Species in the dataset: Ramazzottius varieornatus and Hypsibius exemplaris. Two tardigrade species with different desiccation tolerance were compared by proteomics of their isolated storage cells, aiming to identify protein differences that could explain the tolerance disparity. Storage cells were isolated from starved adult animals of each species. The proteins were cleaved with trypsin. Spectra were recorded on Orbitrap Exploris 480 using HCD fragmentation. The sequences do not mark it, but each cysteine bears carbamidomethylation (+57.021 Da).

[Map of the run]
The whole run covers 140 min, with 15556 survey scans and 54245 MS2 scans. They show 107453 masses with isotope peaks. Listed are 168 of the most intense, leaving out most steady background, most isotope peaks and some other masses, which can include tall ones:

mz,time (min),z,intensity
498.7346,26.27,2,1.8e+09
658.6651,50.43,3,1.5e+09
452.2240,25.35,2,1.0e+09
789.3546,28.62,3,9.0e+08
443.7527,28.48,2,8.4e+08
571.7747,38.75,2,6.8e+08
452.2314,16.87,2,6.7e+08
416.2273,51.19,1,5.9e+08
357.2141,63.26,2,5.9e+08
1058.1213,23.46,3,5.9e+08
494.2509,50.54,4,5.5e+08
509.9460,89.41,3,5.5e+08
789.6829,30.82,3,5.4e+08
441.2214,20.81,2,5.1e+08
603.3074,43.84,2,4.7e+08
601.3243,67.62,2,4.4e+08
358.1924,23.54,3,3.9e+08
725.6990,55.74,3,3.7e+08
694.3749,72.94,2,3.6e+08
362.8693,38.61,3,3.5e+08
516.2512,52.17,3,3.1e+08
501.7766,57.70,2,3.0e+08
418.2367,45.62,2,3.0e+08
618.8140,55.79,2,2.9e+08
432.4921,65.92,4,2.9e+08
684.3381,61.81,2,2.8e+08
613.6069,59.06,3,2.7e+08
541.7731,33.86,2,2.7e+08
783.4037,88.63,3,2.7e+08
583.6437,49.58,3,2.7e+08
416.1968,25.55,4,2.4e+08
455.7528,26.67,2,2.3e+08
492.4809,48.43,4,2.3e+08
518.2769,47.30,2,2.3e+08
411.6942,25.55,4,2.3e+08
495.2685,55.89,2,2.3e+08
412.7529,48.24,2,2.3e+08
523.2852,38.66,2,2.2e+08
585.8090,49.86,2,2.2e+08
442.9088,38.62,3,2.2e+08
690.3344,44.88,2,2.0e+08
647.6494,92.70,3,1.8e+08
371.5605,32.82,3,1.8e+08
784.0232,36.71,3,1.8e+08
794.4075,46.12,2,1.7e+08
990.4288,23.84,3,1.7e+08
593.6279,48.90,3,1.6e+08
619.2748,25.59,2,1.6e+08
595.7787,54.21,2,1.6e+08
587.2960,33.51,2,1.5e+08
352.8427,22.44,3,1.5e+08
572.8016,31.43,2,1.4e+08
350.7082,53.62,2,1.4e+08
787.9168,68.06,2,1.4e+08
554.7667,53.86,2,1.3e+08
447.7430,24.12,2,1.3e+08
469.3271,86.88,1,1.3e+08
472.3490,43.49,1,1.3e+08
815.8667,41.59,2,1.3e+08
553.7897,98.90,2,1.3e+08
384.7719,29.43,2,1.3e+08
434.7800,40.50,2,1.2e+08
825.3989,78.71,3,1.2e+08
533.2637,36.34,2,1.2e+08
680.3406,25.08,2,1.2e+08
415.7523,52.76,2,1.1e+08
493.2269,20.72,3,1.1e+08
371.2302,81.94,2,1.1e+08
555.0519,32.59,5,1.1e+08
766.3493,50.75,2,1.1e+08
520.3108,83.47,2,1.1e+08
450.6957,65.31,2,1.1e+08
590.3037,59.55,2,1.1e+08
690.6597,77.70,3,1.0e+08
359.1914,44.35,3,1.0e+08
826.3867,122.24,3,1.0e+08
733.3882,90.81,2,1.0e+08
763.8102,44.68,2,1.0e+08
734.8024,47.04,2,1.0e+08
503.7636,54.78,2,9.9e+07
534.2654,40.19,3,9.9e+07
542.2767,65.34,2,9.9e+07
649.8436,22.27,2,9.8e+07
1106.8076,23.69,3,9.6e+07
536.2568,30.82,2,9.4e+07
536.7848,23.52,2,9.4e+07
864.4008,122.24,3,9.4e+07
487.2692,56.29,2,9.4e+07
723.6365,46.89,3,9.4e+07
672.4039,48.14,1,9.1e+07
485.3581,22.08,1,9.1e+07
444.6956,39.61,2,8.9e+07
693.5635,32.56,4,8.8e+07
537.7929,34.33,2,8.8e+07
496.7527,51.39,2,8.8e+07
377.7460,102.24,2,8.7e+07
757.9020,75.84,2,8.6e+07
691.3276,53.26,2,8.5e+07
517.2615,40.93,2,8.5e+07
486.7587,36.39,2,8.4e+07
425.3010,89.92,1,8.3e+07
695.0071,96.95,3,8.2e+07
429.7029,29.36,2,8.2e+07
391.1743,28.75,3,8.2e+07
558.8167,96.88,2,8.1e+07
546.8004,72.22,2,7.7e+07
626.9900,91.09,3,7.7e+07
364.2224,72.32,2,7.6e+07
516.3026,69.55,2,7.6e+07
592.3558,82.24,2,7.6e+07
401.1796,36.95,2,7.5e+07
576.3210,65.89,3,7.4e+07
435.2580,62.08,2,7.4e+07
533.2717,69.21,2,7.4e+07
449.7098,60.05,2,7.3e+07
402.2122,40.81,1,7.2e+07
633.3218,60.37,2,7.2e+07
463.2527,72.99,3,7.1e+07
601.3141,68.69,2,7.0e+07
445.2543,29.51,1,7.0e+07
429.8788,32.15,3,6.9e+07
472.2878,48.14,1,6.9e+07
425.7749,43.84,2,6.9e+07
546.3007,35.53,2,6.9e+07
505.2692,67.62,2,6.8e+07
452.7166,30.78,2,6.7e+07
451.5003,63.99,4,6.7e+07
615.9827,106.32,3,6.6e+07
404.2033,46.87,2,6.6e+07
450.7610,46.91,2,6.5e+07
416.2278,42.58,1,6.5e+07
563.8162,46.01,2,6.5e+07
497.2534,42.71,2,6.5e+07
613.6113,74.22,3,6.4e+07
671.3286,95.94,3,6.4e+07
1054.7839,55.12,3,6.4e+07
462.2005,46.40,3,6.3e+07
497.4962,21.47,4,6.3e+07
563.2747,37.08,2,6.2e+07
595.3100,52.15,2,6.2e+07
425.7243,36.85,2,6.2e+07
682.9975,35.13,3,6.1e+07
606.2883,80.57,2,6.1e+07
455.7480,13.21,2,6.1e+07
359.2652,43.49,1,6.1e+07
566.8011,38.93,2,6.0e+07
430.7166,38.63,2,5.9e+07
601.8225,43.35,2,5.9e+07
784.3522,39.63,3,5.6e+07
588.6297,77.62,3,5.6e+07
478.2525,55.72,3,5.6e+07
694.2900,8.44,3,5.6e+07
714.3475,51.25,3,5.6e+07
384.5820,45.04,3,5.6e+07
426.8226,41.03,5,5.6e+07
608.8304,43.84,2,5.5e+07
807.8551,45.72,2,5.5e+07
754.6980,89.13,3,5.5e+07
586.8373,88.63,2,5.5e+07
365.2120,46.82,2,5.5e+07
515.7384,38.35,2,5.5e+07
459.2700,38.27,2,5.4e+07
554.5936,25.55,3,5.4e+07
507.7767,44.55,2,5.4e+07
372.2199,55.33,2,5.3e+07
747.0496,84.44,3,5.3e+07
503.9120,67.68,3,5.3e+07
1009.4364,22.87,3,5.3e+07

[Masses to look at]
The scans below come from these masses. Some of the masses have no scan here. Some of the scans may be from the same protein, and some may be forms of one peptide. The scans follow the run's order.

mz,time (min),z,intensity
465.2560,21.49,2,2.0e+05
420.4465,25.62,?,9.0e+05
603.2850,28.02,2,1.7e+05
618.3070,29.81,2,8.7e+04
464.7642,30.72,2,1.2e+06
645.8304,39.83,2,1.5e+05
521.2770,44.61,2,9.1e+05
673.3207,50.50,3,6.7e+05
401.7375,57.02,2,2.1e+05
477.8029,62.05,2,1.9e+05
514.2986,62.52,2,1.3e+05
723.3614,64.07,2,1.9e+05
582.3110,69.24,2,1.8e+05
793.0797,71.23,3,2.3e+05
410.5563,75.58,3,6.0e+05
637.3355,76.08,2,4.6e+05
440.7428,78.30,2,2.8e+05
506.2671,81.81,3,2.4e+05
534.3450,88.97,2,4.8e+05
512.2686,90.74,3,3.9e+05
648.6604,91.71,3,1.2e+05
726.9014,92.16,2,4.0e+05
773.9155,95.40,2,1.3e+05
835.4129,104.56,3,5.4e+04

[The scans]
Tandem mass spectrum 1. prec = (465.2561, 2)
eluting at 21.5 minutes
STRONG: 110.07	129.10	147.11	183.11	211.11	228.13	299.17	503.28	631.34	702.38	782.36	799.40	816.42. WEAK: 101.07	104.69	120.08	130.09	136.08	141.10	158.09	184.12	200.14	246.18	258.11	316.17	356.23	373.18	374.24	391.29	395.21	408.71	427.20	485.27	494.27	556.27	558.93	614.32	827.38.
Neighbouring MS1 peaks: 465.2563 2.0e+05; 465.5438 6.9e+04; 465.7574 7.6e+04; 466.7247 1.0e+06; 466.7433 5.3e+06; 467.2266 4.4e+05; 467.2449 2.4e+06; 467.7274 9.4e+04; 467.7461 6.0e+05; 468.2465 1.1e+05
Assignments: {"101.07": "immonium Q", "129.10": "y1-H2O", "130.09": "y1-NH3", "147.11": "y1", "200.14": "a2", "211.11": "b2-NH3", "228.13": "b2", "246.18": "y2", "258.11": "int(QE)", "299.17": "b3", "316.17": "y5++", "374.24": "y3", "408.71": "y7++", "485.27": "y4-H2O", "503.28": "y4", "556.27": "b5", "614.32": "y5-NH3", "631.34": "y5", "702.38": "y6", "799.40": "y7-NH3", "816.42": "y7"}
Ranking:
#1 LNAQEQVK	99%

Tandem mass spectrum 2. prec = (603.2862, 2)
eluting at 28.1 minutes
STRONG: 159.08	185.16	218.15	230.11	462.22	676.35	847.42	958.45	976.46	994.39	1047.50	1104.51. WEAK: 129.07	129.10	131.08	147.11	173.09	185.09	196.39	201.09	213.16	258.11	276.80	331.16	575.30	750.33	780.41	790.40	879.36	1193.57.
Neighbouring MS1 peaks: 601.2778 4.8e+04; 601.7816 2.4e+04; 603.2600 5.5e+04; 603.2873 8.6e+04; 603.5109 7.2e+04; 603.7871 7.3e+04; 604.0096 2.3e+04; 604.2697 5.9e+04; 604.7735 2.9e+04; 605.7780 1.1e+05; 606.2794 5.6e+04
Assignments: {"129.07": "int(GA)", "129.10": "y1-H2O", "131.08": "a2", "147.11": "y1", "159.08": "b2", "173.09": "int(AE-CO)", "201.09": "int(AE)", "218.15": "y2", "230.11": "b3", "258.11": "int(GAE)", "462.22": "y4", "575.30": "y5", "676.35": "y6", "790.40": "y7", "847.42": "y8", "958.45": "y9-H2O", "976.46": "y9", "1047.50": "y10", "1104.51": "y11"}
Ranking:
#1 TGAEGNTLDEAK	99%

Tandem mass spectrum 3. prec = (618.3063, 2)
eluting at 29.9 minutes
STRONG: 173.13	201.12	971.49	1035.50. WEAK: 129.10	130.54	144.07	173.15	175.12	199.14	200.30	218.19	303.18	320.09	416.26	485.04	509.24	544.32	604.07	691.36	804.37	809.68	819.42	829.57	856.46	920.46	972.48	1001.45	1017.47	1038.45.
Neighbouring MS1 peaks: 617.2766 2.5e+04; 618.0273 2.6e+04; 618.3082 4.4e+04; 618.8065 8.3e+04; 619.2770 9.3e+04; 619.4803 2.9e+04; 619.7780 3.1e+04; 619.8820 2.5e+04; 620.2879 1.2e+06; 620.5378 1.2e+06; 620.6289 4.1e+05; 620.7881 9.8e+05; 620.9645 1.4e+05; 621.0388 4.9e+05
Assignments: {"173.13": "a2", "175.12": "y1", "201.12": "b2", "303.18": "y2", "416.26": "y3", "509.24": "y8-H2O++", "544.32": "y4", "691.36": "y5", "819.42": "y6", "920.46": "y7", "971.49": "y8-CH4SO", "1017.47": "y8-H2O", "1035.50": "y8"}
Ranking:
#1 TVDTQM[Oxidation]QLQR	99%

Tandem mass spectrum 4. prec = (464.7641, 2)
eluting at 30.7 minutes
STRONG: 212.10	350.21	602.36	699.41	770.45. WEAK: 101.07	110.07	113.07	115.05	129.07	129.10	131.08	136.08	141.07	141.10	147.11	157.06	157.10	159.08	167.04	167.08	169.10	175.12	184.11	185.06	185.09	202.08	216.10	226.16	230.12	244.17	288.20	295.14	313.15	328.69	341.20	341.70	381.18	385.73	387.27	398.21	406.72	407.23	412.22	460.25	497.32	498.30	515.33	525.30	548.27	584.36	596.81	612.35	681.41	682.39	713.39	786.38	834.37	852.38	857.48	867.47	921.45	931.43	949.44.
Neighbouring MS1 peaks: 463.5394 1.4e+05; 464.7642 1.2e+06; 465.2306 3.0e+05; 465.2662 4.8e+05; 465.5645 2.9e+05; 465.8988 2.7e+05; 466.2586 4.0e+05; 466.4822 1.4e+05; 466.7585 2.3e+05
Assignments: {"101.07": "immonium Q", "131.08": "a2", "141.07": "b2-H2O", "141.10": "int(AP-CO)", "157.10": "int(PS-CO)", "159.08": "b2", "167.08": "int(PS-H2O)", "169.10": "int(AP)", "175.12": "y1", "185.09": "int(PS)", "212.10": "b3-H2O", "216.10": "int(SQ)", "230.12": "b3", "288.20": "y2", "295.14": "int(PSQ-H2O)", "313.15": "int(PSQ)", "341.20": "y6-H2O++", "341.70": "y6-NH3++", "350.21": "y6++", "385.73": "y7++", "387.27": "y3", "412.22": "int(PSQV)", "497.32": "y4-H2O", "498.30": "y4-NH3", "515.33": "y4", "525.30": "int(PSQVI)", "584.36": "y5-H2O", "602.36": "y5", "682.39": "y6-NH3", "699.41": "y6", "770.45": "y7", "857.48": "y8"}
Ranking:
#1 ASAPSQVIR	99%

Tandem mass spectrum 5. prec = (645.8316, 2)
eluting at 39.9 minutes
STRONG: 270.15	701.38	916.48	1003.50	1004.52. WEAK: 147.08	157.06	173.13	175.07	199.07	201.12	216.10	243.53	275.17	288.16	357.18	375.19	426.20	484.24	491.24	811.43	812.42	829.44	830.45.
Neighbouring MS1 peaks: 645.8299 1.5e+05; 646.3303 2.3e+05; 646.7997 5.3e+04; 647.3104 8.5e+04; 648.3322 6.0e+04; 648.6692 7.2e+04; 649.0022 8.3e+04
Assignments: {"147.08": "a2", "157.06": "b2-H2O", "175.07": "b2", "201.12": "y2-NH3", "216.10": "int(SQ)", "270.15": "b3-H2O", "275.17": "y3", "288.16": "b3", "357.18": "b4-H2O", "375.19": "b4", "484.24": "int(PLSEG)", "491.24": "y5", "701.38": "y7", "811.43": "y8-H2O", "812.42": "y8-NH3", "829.44": "y8", "916.48": "y9", "1003.50": "y10"}
Ranking:
#1 SSLSSQPLSEGAK	99%

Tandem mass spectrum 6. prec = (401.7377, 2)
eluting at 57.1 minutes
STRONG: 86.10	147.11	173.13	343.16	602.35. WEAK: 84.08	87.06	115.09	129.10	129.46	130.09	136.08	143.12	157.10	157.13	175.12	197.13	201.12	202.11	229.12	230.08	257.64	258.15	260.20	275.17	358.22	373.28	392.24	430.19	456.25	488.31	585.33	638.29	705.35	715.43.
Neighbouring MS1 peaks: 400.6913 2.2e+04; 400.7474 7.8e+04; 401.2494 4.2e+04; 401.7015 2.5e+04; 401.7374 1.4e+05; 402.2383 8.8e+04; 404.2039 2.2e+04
Assignments: {"84.08": "immonium K-NH3", "86.10": "immonium L/I", "87.06": "immonium N", "129.10": "y1-H2O", "130.09": "y1-NH3", "147.11": "y1", "173.13": "a2", "201.12": "b2", "229.12": "int(DI)", "230.08": "int(ND)", "260.20": "y2", "343.16": "int(LND)", "358.22": "y6++", "373.28": "y3", "430.19": "b4", "456.25": "int(LNDI)", "488.31": "y4", "585.33": "y5-NH3", "602.35": "y5", "715.43": "y6"}
Ranking:
#1 SLNDIIK	95%

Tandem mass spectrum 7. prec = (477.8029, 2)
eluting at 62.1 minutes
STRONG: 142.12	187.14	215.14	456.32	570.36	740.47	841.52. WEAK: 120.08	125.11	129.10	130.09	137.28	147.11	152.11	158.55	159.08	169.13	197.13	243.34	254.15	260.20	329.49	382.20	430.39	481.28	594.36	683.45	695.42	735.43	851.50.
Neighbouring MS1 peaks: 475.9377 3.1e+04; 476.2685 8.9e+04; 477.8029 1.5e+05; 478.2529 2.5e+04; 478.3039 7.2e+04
Assignments: {"129.10": "y1-H2O", "130.09": "y1-NH3", "147.11": "y1", "159.08": "int(TG)", "187.14": "a2", "197.13": "b2-H2O", "215.14": "b2", "254.15": "b3-H2O", "260.20": "y2", "456.32": "y4", "481.28": "b5-H2O", "570.36": "y5", "683.45": "y6", "695.42": "b7", "740.47": "y7", "841.52": "y8"}
Ranking:
#1 LTGLNPVLK	99%

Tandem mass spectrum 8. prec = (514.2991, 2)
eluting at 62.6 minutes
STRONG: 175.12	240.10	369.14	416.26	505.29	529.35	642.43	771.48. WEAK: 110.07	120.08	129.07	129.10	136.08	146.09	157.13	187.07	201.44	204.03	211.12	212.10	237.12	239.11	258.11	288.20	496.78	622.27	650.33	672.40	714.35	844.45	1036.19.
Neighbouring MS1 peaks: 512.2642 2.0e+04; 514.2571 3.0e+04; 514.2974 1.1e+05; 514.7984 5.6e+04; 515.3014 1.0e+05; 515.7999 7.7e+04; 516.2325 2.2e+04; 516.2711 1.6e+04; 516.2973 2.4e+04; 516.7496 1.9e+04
Assignments: {"175.12": "y1", "239.11": "b2-H2O", "240.10": "b2-NH3", "258.11": "int(QE)", "288.20": "y2", "369.14": "b3-NH3", "416.26": "y3", "505.29": "prec-H2O++", "529.35": "y4", "642.43": "y5", "771.48": "y6"}
Ranking:
#1 QQELLQLR	99%

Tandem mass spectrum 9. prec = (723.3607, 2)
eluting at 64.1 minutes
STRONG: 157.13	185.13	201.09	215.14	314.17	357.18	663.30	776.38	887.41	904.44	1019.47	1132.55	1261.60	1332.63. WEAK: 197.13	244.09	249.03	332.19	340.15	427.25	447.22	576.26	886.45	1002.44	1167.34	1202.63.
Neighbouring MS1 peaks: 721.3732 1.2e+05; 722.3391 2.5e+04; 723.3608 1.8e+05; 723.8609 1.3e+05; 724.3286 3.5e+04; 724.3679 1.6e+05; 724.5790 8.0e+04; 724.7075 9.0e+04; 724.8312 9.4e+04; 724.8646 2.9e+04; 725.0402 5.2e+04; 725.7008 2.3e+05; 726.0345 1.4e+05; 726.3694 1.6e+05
Assignments: {"157.13": "a2", "185.13": "b2", "201.09": "int(AE)", "244.09": "int(DQ)", "314.17": "b3", "332.19": "y3", "357.18": "int(LDQ)", "427.25": "b4", "447.22": "y4", "576.26": "y5", "663.30": "y6", "776.38": "y7", "887.41": "y8-NH3", "904.44": "y8", "1002.44": "y9-NH3", "1019.47": "y9", "1132.55": "y10", "1261.60": "y11", "1332.63": "y12"}
Ranking:
#1 IAELDQLSEDNAK	99%

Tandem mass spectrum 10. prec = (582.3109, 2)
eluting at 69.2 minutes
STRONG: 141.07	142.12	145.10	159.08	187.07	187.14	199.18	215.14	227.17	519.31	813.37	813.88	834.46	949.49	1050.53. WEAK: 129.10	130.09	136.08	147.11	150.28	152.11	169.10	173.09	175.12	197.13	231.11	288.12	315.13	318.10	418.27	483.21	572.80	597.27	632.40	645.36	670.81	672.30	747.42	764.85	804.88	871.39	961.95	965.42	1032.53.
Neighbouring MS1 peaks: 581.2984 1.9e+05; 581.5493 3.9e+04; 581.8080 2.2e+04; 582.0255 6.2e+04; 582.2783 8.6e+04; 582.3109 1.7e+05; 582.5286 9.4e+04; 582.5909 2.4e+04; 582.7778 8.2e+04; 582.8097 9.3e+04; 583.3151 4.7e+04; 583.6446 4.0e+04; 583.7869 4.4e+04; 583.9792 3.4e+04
Assignments: {"129.10": "y1-H2O", "130.09": "y1-NH3", "141.07": "int(SA-H2O)", "147.11": "y1", "159.08": "int(SA)", "187.14": "a2", "197.13": "b2-H2O", "215.14": "b2", "318.10": "int(DSD)", "418.27": "y4", "519.31": "y5", "632.40": "y6", "747.42": "y7", "834.46": "y8", "949.49": "y9", "1050.53": "y10"}
Ranking:
#1 LTDSDITSALK	99%

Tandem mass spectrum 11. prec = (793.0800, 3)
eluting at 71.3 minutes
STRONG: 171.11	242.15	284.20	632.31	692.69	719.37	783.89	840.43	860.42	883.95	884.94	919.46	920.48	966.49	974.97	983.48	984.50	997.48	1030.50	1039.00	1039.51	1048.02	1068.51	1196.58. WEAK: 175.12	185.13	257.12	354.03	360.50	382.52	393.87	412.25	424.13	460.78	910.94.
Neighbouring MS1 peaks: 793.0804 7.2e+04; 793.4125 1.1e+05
Assignments: {"171.11": "b2", "175.12": "y1", "185.13": "int(AL)", "242.15": "int(LQ)", "257.12": "int(QQ)", "284.20": "b3", "412.25": "b4", "632.31": "y5", "719.37": "y12++", "783.89": "y13++", "840.43": "y14++", "860.42": "y7", "883.95": "y15++", "910.94": "y16-NH3++", "919.46": "y16++", "974.97": "y17-NH3++", "983.48": "y17++", "997.48": "y8", "1039.00": "y18-NH3++", "1039.51": "y18-NH3++ iso1", "1068.51": "y9", "1196.58": "y10"}
Ranking:
#1 VALQQASLELQQAHDISQNQR	99%

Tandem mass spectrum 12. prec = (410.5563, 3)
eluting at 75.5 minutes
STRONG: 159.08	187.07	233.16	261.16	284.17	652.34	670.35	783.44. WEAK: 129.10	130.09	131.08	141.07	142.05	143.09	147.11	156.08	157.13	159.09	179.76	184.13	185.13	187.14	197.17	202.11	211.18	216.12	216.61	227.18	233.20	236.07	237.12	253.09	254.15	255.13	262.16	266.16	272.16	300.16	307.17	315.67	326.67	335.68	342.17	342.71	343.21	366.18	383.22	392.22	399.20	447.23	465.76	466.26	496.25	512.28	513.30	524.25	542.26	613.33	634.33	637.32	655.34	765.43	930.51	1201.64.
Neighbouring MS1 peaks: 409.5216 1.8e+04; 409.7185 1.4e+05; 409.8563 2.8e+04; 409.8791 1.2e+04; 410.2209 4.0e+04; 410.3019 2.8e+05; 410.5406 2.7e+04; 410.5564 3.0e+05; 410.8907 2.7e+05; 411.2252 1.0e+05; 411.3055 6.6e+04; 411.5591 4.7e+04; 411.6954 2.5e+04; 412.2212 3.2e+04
Assignments: {"129.10": "y1-H2O", "130.09": "y1-NH3", "147.11": "y1", "157.13": "int(AL-CO)", "159.08": "a2", "185.13": "int(AL)", "187.07": "b2", "233.16": "int(LF-CO)", "253.09": "int(DH)", "261.16": "int(LF)", "266.16": "y2-H2O", "272.16": "a3", "284.17": "y2", "300.16": "b3", "307.17": "y5++", "326.67": "y6-H2O++", "335.68": "y6++", "366.18": "int(LDH)", "383.22": "y7-H2O++", "392.22": "y7++", "399.20": "y3", "465.76": "y8++", "512.28": "y4", "513.30": "y9-H2O++", "613.33": "y5", "652.34": "y6-H2O", "670.35": "y6", "765.43": "y7-H2O", "783.44": "y7", "930.51": "y8"}
Ranking:
#1 DALFIGTLDHK	99%

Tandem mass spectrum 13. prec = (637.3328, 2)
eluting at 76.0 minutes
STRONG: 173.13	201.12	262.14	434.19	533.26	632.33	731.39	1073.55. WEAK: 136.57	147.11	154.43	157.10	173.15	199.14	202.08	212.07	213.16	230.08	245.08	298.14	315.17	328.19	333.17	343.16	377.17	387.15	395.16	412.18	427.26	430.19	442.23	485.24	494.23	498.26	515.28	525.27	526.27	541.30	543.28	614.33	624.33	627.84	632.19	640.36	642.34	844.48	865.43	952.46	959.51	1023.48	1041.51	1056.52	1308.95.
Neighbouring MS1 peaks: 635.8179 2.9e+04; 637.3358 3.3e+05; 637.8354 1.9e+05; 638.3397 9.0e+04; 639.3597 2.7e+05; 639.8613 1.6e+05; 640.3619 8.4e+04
Assignments: {"147.11": "y1", "157.10": "int(VG)", "173.13": "a2", "199.14": "int(VV)", "201.12": "b2", "202.08": "int(ND-CO)", "213.16": "int(LV)", "230.08": "int(ND)", "262.14": "y2", "298.14": "b3-NH3", "315.17": "b3", "328.19": "int(DLV)", "343.16": "int(LND)", "377.17": "y3", "387.15": "int(VGDD)", "412.18": "b4-H2O", "427.26": "int(DLVV)", "430.19": "b4", "434.19": "y4", "442.23": "int(NDLV)", "515.28": "a5", "525.27": "b5-H2O", "533.26": "y5", "543.28": "b5", "624.33": "b6-H2O", "632.33": "y6", "731.39": "y7", "844.48": "y8", "959.51": "y9", "1056.52": "y10-NH3", "1073.55": "y10"}
Ranking:
#1 SLNDLVVVGDDK	99%

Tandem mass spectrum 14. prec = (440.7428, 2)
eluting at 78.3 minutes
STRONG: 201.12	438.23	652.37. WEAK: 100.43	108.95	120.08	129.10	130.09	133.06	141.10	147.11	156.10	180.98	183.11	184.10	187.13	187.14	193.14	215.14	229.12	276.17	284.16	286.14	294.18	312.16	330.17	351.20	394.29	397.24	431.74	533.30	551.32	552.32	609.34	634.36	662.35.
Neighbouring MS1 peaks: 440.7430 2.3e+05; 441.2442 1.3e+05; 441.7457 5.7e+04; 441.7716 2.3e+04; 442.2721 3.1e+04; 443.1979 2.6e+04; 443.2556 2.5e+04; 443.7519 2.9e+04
Assignments: {"120.08": "immonium F", "129.10": "y1-H2O", "130.09": "y1-NH3", "147.11": "y1", "187.14": "int(LT-CO)", "201.12": "a2", "215.14": "int(LT)", "229.12": "b2", "276.17": "y5++", "294.18": "y2", "312.16": "b3-H2O", "330.17": "b3", "351.20": "y3", "431.74": "prec-H2O++", "438.23": "y4", "533.30": "y5-H2O", "551.32": "y5", "634.36": "y6-H2O", "652.37": "y6"}
Ranking:
#1 DLTLSGFK	99%

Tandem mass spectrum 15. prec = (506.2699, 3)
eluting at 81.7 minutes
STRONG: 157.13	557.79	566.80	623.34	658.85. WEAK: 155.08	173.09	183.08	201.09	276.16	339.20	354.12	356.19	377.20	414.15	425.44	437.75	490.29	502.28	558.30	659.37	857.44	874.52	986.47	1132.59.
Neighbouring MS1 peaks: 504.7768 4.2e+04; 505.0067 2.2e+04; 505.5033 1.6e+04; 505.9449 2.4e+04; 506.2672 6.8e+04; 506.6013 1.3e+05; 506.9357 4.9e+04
Assignments: {"173.09": "a2", "183.08": "b2-H2O", "201.09": "b2", "276.16": "y2", "377.20": "y3", "437.75": "y7++", "490.29": "y4", "502.28": "y8++", "557.79": "y9-H2O++", "566.80": "y9++", "623.34": "y10++", "658.85": "y11++", "1132.59": "y9"}
Ranking:
#1 EAAIEELRDLTEK	90%

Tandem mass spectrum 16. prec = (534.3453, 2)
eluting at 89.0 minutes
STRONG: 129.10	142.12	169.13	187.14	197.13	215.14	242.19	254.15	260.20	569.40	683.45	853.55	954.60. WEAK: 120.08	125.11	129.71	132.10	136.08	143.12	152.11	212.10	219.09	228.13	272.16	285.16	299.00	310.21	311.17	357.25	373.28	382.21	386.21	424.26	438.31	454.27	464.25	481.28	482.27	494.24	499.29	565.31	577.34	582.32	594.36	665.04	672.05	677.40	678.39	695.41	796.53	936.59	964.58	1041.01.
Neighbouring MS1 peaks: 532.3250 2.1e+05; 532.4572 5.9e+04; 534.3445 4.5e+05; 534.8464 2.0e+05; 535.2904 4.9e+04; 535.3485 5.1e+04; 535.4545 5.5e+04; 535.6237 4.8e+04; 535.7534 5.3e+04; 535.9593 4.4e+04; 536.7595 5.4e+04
Compared with scan 7, this peptide measures about 113.08 Da heavier. Recurring here: that scan's b2 and b7. Shifted by that mass: that scan's y1 to 260.20 (y2 here), y2 to 373.28 (y3 here), y4 to 569.40 (y5 here), y5 to 683.45 (y6 here), y6 to 796.53 (y7 here).
Assignments: {"132.10": "y1", "187.14": "a2", "197.13": "b2-H2O", "212.10": "int(NP)", "215.14": "b2", "228.13": "int(LN)", "242.19": "y2-H2O", "254.15": "b3-H2O", "260.20": "y2", "272.16": "b3", "285.16": "int(GLN)", "310.21": "int(PVL)", "311.17": "int(NPV)", "373.28": "y3", "382.21": "int(GLNP)", "386.21": "int(TGLN)", "424.26": "int(LNPV)", "438.31": "int(PVLK)", "481.28": "b5-H2O", "499.29": "b5", "569.40": "y5", "677.40": "b7-H2O", "683.45": "y6", "695.41": "b7", "796.53": "y7", "853.55": "y8", "936.59": "b9", "954.60": "y9"}
Ranking:
#1 LTGLNPVLKL	99%

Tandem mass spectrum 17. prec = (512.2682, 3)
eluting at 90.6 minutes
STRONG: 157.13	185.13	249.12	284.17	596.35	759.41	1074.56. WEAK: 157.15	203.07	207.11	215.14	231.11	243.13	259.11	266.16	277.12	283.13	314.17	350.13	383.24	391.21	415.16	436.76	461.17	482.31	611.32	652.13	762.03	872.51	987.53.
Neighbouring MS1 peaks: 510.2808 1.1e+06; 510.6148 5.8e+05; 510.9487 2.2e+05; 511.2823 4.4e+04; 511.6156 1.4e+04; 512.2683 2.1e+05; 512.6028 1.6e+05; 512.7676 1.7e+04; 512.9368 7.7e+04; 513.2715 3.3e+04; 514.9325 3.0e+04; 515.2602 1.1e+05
Assignments: {"157.13": "a2", "185.13": "b2", "203.07": "int(SD)", "215.14": "int(LE-CO)", "243.13": "int(LE)", "249.12": "int(EF-CO)", "259.11": "int(EF-H2O)", "266.16": "y2-H2O", "277.12": "int(EF)", "284.17": "y2", "314.17": "b3", "350.13": "int(FSD)", "383.24": "y3", "436.76": "y7++", "482.31": "y4", "596.35": "y5", "611.32": "y10++", "759.41": "y6", "872.51": "y7", "987.53": "y8", "1074.56": "y9"}
Ranking:
#1 ALEFSDLYNVVHK	99%

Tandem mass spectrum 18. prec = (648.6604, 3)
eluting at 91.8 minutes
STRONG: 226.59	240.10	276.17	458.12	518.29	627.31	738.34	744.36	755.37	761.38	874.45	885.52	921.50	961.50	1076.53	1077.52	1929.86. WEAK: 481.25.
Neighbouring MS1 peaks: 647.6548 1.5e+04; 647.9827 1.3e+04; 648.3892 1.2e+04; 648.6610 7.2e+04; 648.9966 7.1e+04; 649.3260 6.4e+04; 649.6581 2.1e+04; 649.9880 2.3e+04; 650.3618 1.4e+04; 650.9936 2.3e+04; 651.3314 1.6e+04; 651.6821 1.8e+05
Assignments: {"240.10": "b2-NH3", "276.17": "y2", "481.25": "y8++", "518.29": "y4", "627.31": "b5", "738.34": "b6-NH3", "744.36": "y6-NH3", "755.37": "b6", "761.38": "y6", "874.45": "y7", "961.50": "y8", "1076.53": "y9"}
Ranking:
#1 QQLEQQIDSLNEELTR	99%

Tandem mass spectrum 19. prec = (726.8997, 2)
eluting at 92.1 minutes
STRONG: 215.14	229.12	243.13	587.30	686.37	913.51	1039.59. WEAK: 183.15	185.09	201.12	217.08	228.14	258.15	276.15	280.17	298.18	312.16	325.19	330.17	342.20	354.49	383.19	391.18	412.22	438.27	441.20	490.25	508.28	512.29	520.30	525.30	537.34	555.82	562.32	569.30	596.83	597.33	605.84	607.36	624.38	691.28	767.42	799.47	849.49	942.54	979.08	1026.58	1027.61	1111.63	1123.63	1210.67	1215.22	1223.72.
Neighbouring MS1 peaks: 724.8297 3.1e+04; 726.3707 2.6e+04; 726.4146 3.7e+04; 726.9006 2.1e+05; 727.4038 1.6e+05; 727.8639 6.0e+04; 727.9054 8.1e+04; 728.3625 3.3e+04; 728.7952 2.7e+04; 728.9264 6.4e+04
Assignments: {"185.09": "int(SP)", "215.14": "a2", "217.08": "int(ES)", "228.14": "int(LN)", "243.13": "b2", "258.15": "y2-H2O", "276.15": "y2", "280.17": "int(SPL-H2O)", "298.18": "int(SPL)", "312.16": "b3-H2O", "325.19": "int(PLN)", "330.17": "b3", "391.18": "y3", "412.22": "int(SPLN)", "438.27": "int(PLNL)", "490.25": "y4", "537.34": "int(PLNLV)", "562.32": "y10++", "569.30": "y5-H2O", "587.30": "y5", "596.83": "y11-H2O++", "597.33": "y11-NH3++", "605.84": "y11++", "686.37": "y6", "767.42": "b7", "799.47": "y7", "849.49": "b8-NH3", "913.51": "y8", "1026.58": "y9", "1123.63": "y10", "1210.67": "y11"}
Ranking:
#1 IESPLNLVPVDEK	99%

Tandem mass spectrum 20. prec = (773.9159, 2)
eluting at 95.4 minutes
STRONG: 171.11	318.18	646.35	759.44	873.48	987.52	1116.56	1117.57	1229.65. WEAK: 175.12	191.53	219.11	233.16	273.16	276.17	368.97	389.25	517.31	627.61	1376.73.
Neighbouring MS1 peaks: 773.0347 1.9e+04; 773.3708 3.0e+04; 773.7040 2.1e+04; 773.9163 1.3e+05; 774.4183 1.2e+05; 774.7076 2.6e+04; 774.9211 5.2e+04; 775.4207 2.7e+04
Assignments: {"171.11": "b2", "175.12": "y1", "219.11": "int(AF)", "276.17": "y2", "318.18": "b3", "389.25": "y3", "517.31": "y4", "646.35": "y5", "759.44": "y6", "873.48": "y7", "987.52": "y8", "1116.56": "y9", "1229.65": "y10", "1376.73": "y11"}
Ranking:
#1 VAFLENNLEQLTR	99%

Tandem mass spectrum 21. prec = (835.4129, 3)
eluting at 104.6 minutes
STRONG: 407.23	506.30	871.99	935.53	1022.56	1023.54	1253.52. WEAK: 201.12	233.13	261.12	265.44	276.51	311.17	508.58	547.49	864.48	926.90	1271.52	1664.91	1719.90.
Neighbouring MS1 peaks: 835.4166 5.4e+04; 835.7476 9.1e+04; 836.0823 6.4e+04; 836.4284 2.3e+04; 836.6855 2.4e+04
Assignments: {"201.12": "int(LS)", "233.13": "int(PY-CO)", "261.12": "int(PY)", "407.23": "y3", "506.30": "y4", "864.48": "y8", "935.53": "y9", "1022.56": "y10"}
Ranking:
#1 FGGSTEVFADDGSVLSASTVAVPYK	60%

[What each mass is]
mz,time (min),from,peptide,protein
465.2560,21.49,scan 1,LNAQEQVK,Kinesin heavy chain (A0A1D1V353)
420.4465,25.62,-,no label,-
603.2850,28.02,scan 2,TGAEGNTLDEAK,Kinesin heavy chain (A0A1D1V353)
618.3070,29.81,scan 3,TVDTQM[Oxidation]QLQR,Kinesin heavy chain (A0A1D1V353)
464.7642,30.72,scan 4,ASAPSQVIR,Paraoxonase (A0A1D1UYY3)
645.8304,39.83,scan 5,SSLSSQPLSEGAK,Kinesin heavy chain (A0A1D1V353)
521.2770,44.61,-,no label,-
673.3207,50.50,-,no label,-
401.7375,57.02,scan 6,SLNDIIK,Kinesin heavy chain (A0A1D1V353)
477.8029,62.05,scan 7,LTGLNPVLK,Paraoxonase (A0A1D1UYY3)
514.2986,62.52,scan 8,QQELLQLR,Kinesin heavy chain (A0A1D1V353)
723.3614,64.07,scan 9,IAELDQLSEDNAK,Kinesin heavy chain (A0A1D1V353)
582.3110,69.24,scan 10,LTDSDITSALK,Kinesin heavy chain (A0A1D1V353)
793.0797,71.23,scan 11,VALQQASLELQQAHDISQNQR,Kinesin heavy chain (A0A1D1V353)
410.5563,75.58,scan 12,DALFIGTLDHK,Paraoxonase (A0A1D1UYY3)
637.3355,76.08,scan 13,SLNDLVVVGDDK,Paraoxonase (A0A1D1UYY3)
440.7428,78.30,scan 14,DLTLSGFK,Paraoxonase (A0A1D1UYY3)
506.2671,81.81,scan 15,EAAIEELRDLTEK,Kinesin heavy chain (A0A1D1V353)
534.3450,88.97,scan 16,LTGLNPVLKL,Paraoxonase (A0A1D1UYY3)
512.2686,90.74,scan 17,ALEFSDLYNVVHK,Paraoxonase (A0A1D1UYY3)
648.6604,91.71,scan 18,QQLEQQIDSLNEELTR,Kinesin heavy chain (A0A1D1V353)
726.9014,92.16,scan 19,IESPLNLVPVDEK,Paraoxonase (A0A1D1UYY3)
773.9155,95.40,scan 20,VAFLENNLEQLTR,Kinesin heavy chain (A0A1D1V353)
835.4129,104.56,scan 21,FGGSTEVFADDGSVLSASTVAVPYK (uncertain),"Paraoxonase (A0A1D1UYY3), if the peptide is right"

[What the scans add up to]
- Scans 1, 2, 3, 5, 6, 8, 9, 10, 11, 15, 18 and 20: 12 peptides of Kinesin heavy chain (RvY_07638-1, A0A1D1V353). These scans cover residues 255-266, 442-454, 501-508, 557-569, 572-592, 701-707, 714-737, 761-770, 788-800, 917-929 and 1036-1046 of its 1083 residues.
- Scans 4, 7, 12, 13, 14, 16, 17 and 19: 8 peptides of Paraoxonase (RvY_05702, A0A1D1UYY3). These scans cover residues 24-36, 95-102, 164-175, 249-261, 300-308, 341-351 and 357-366 of its 366 residues. Scan 21 may belong here too.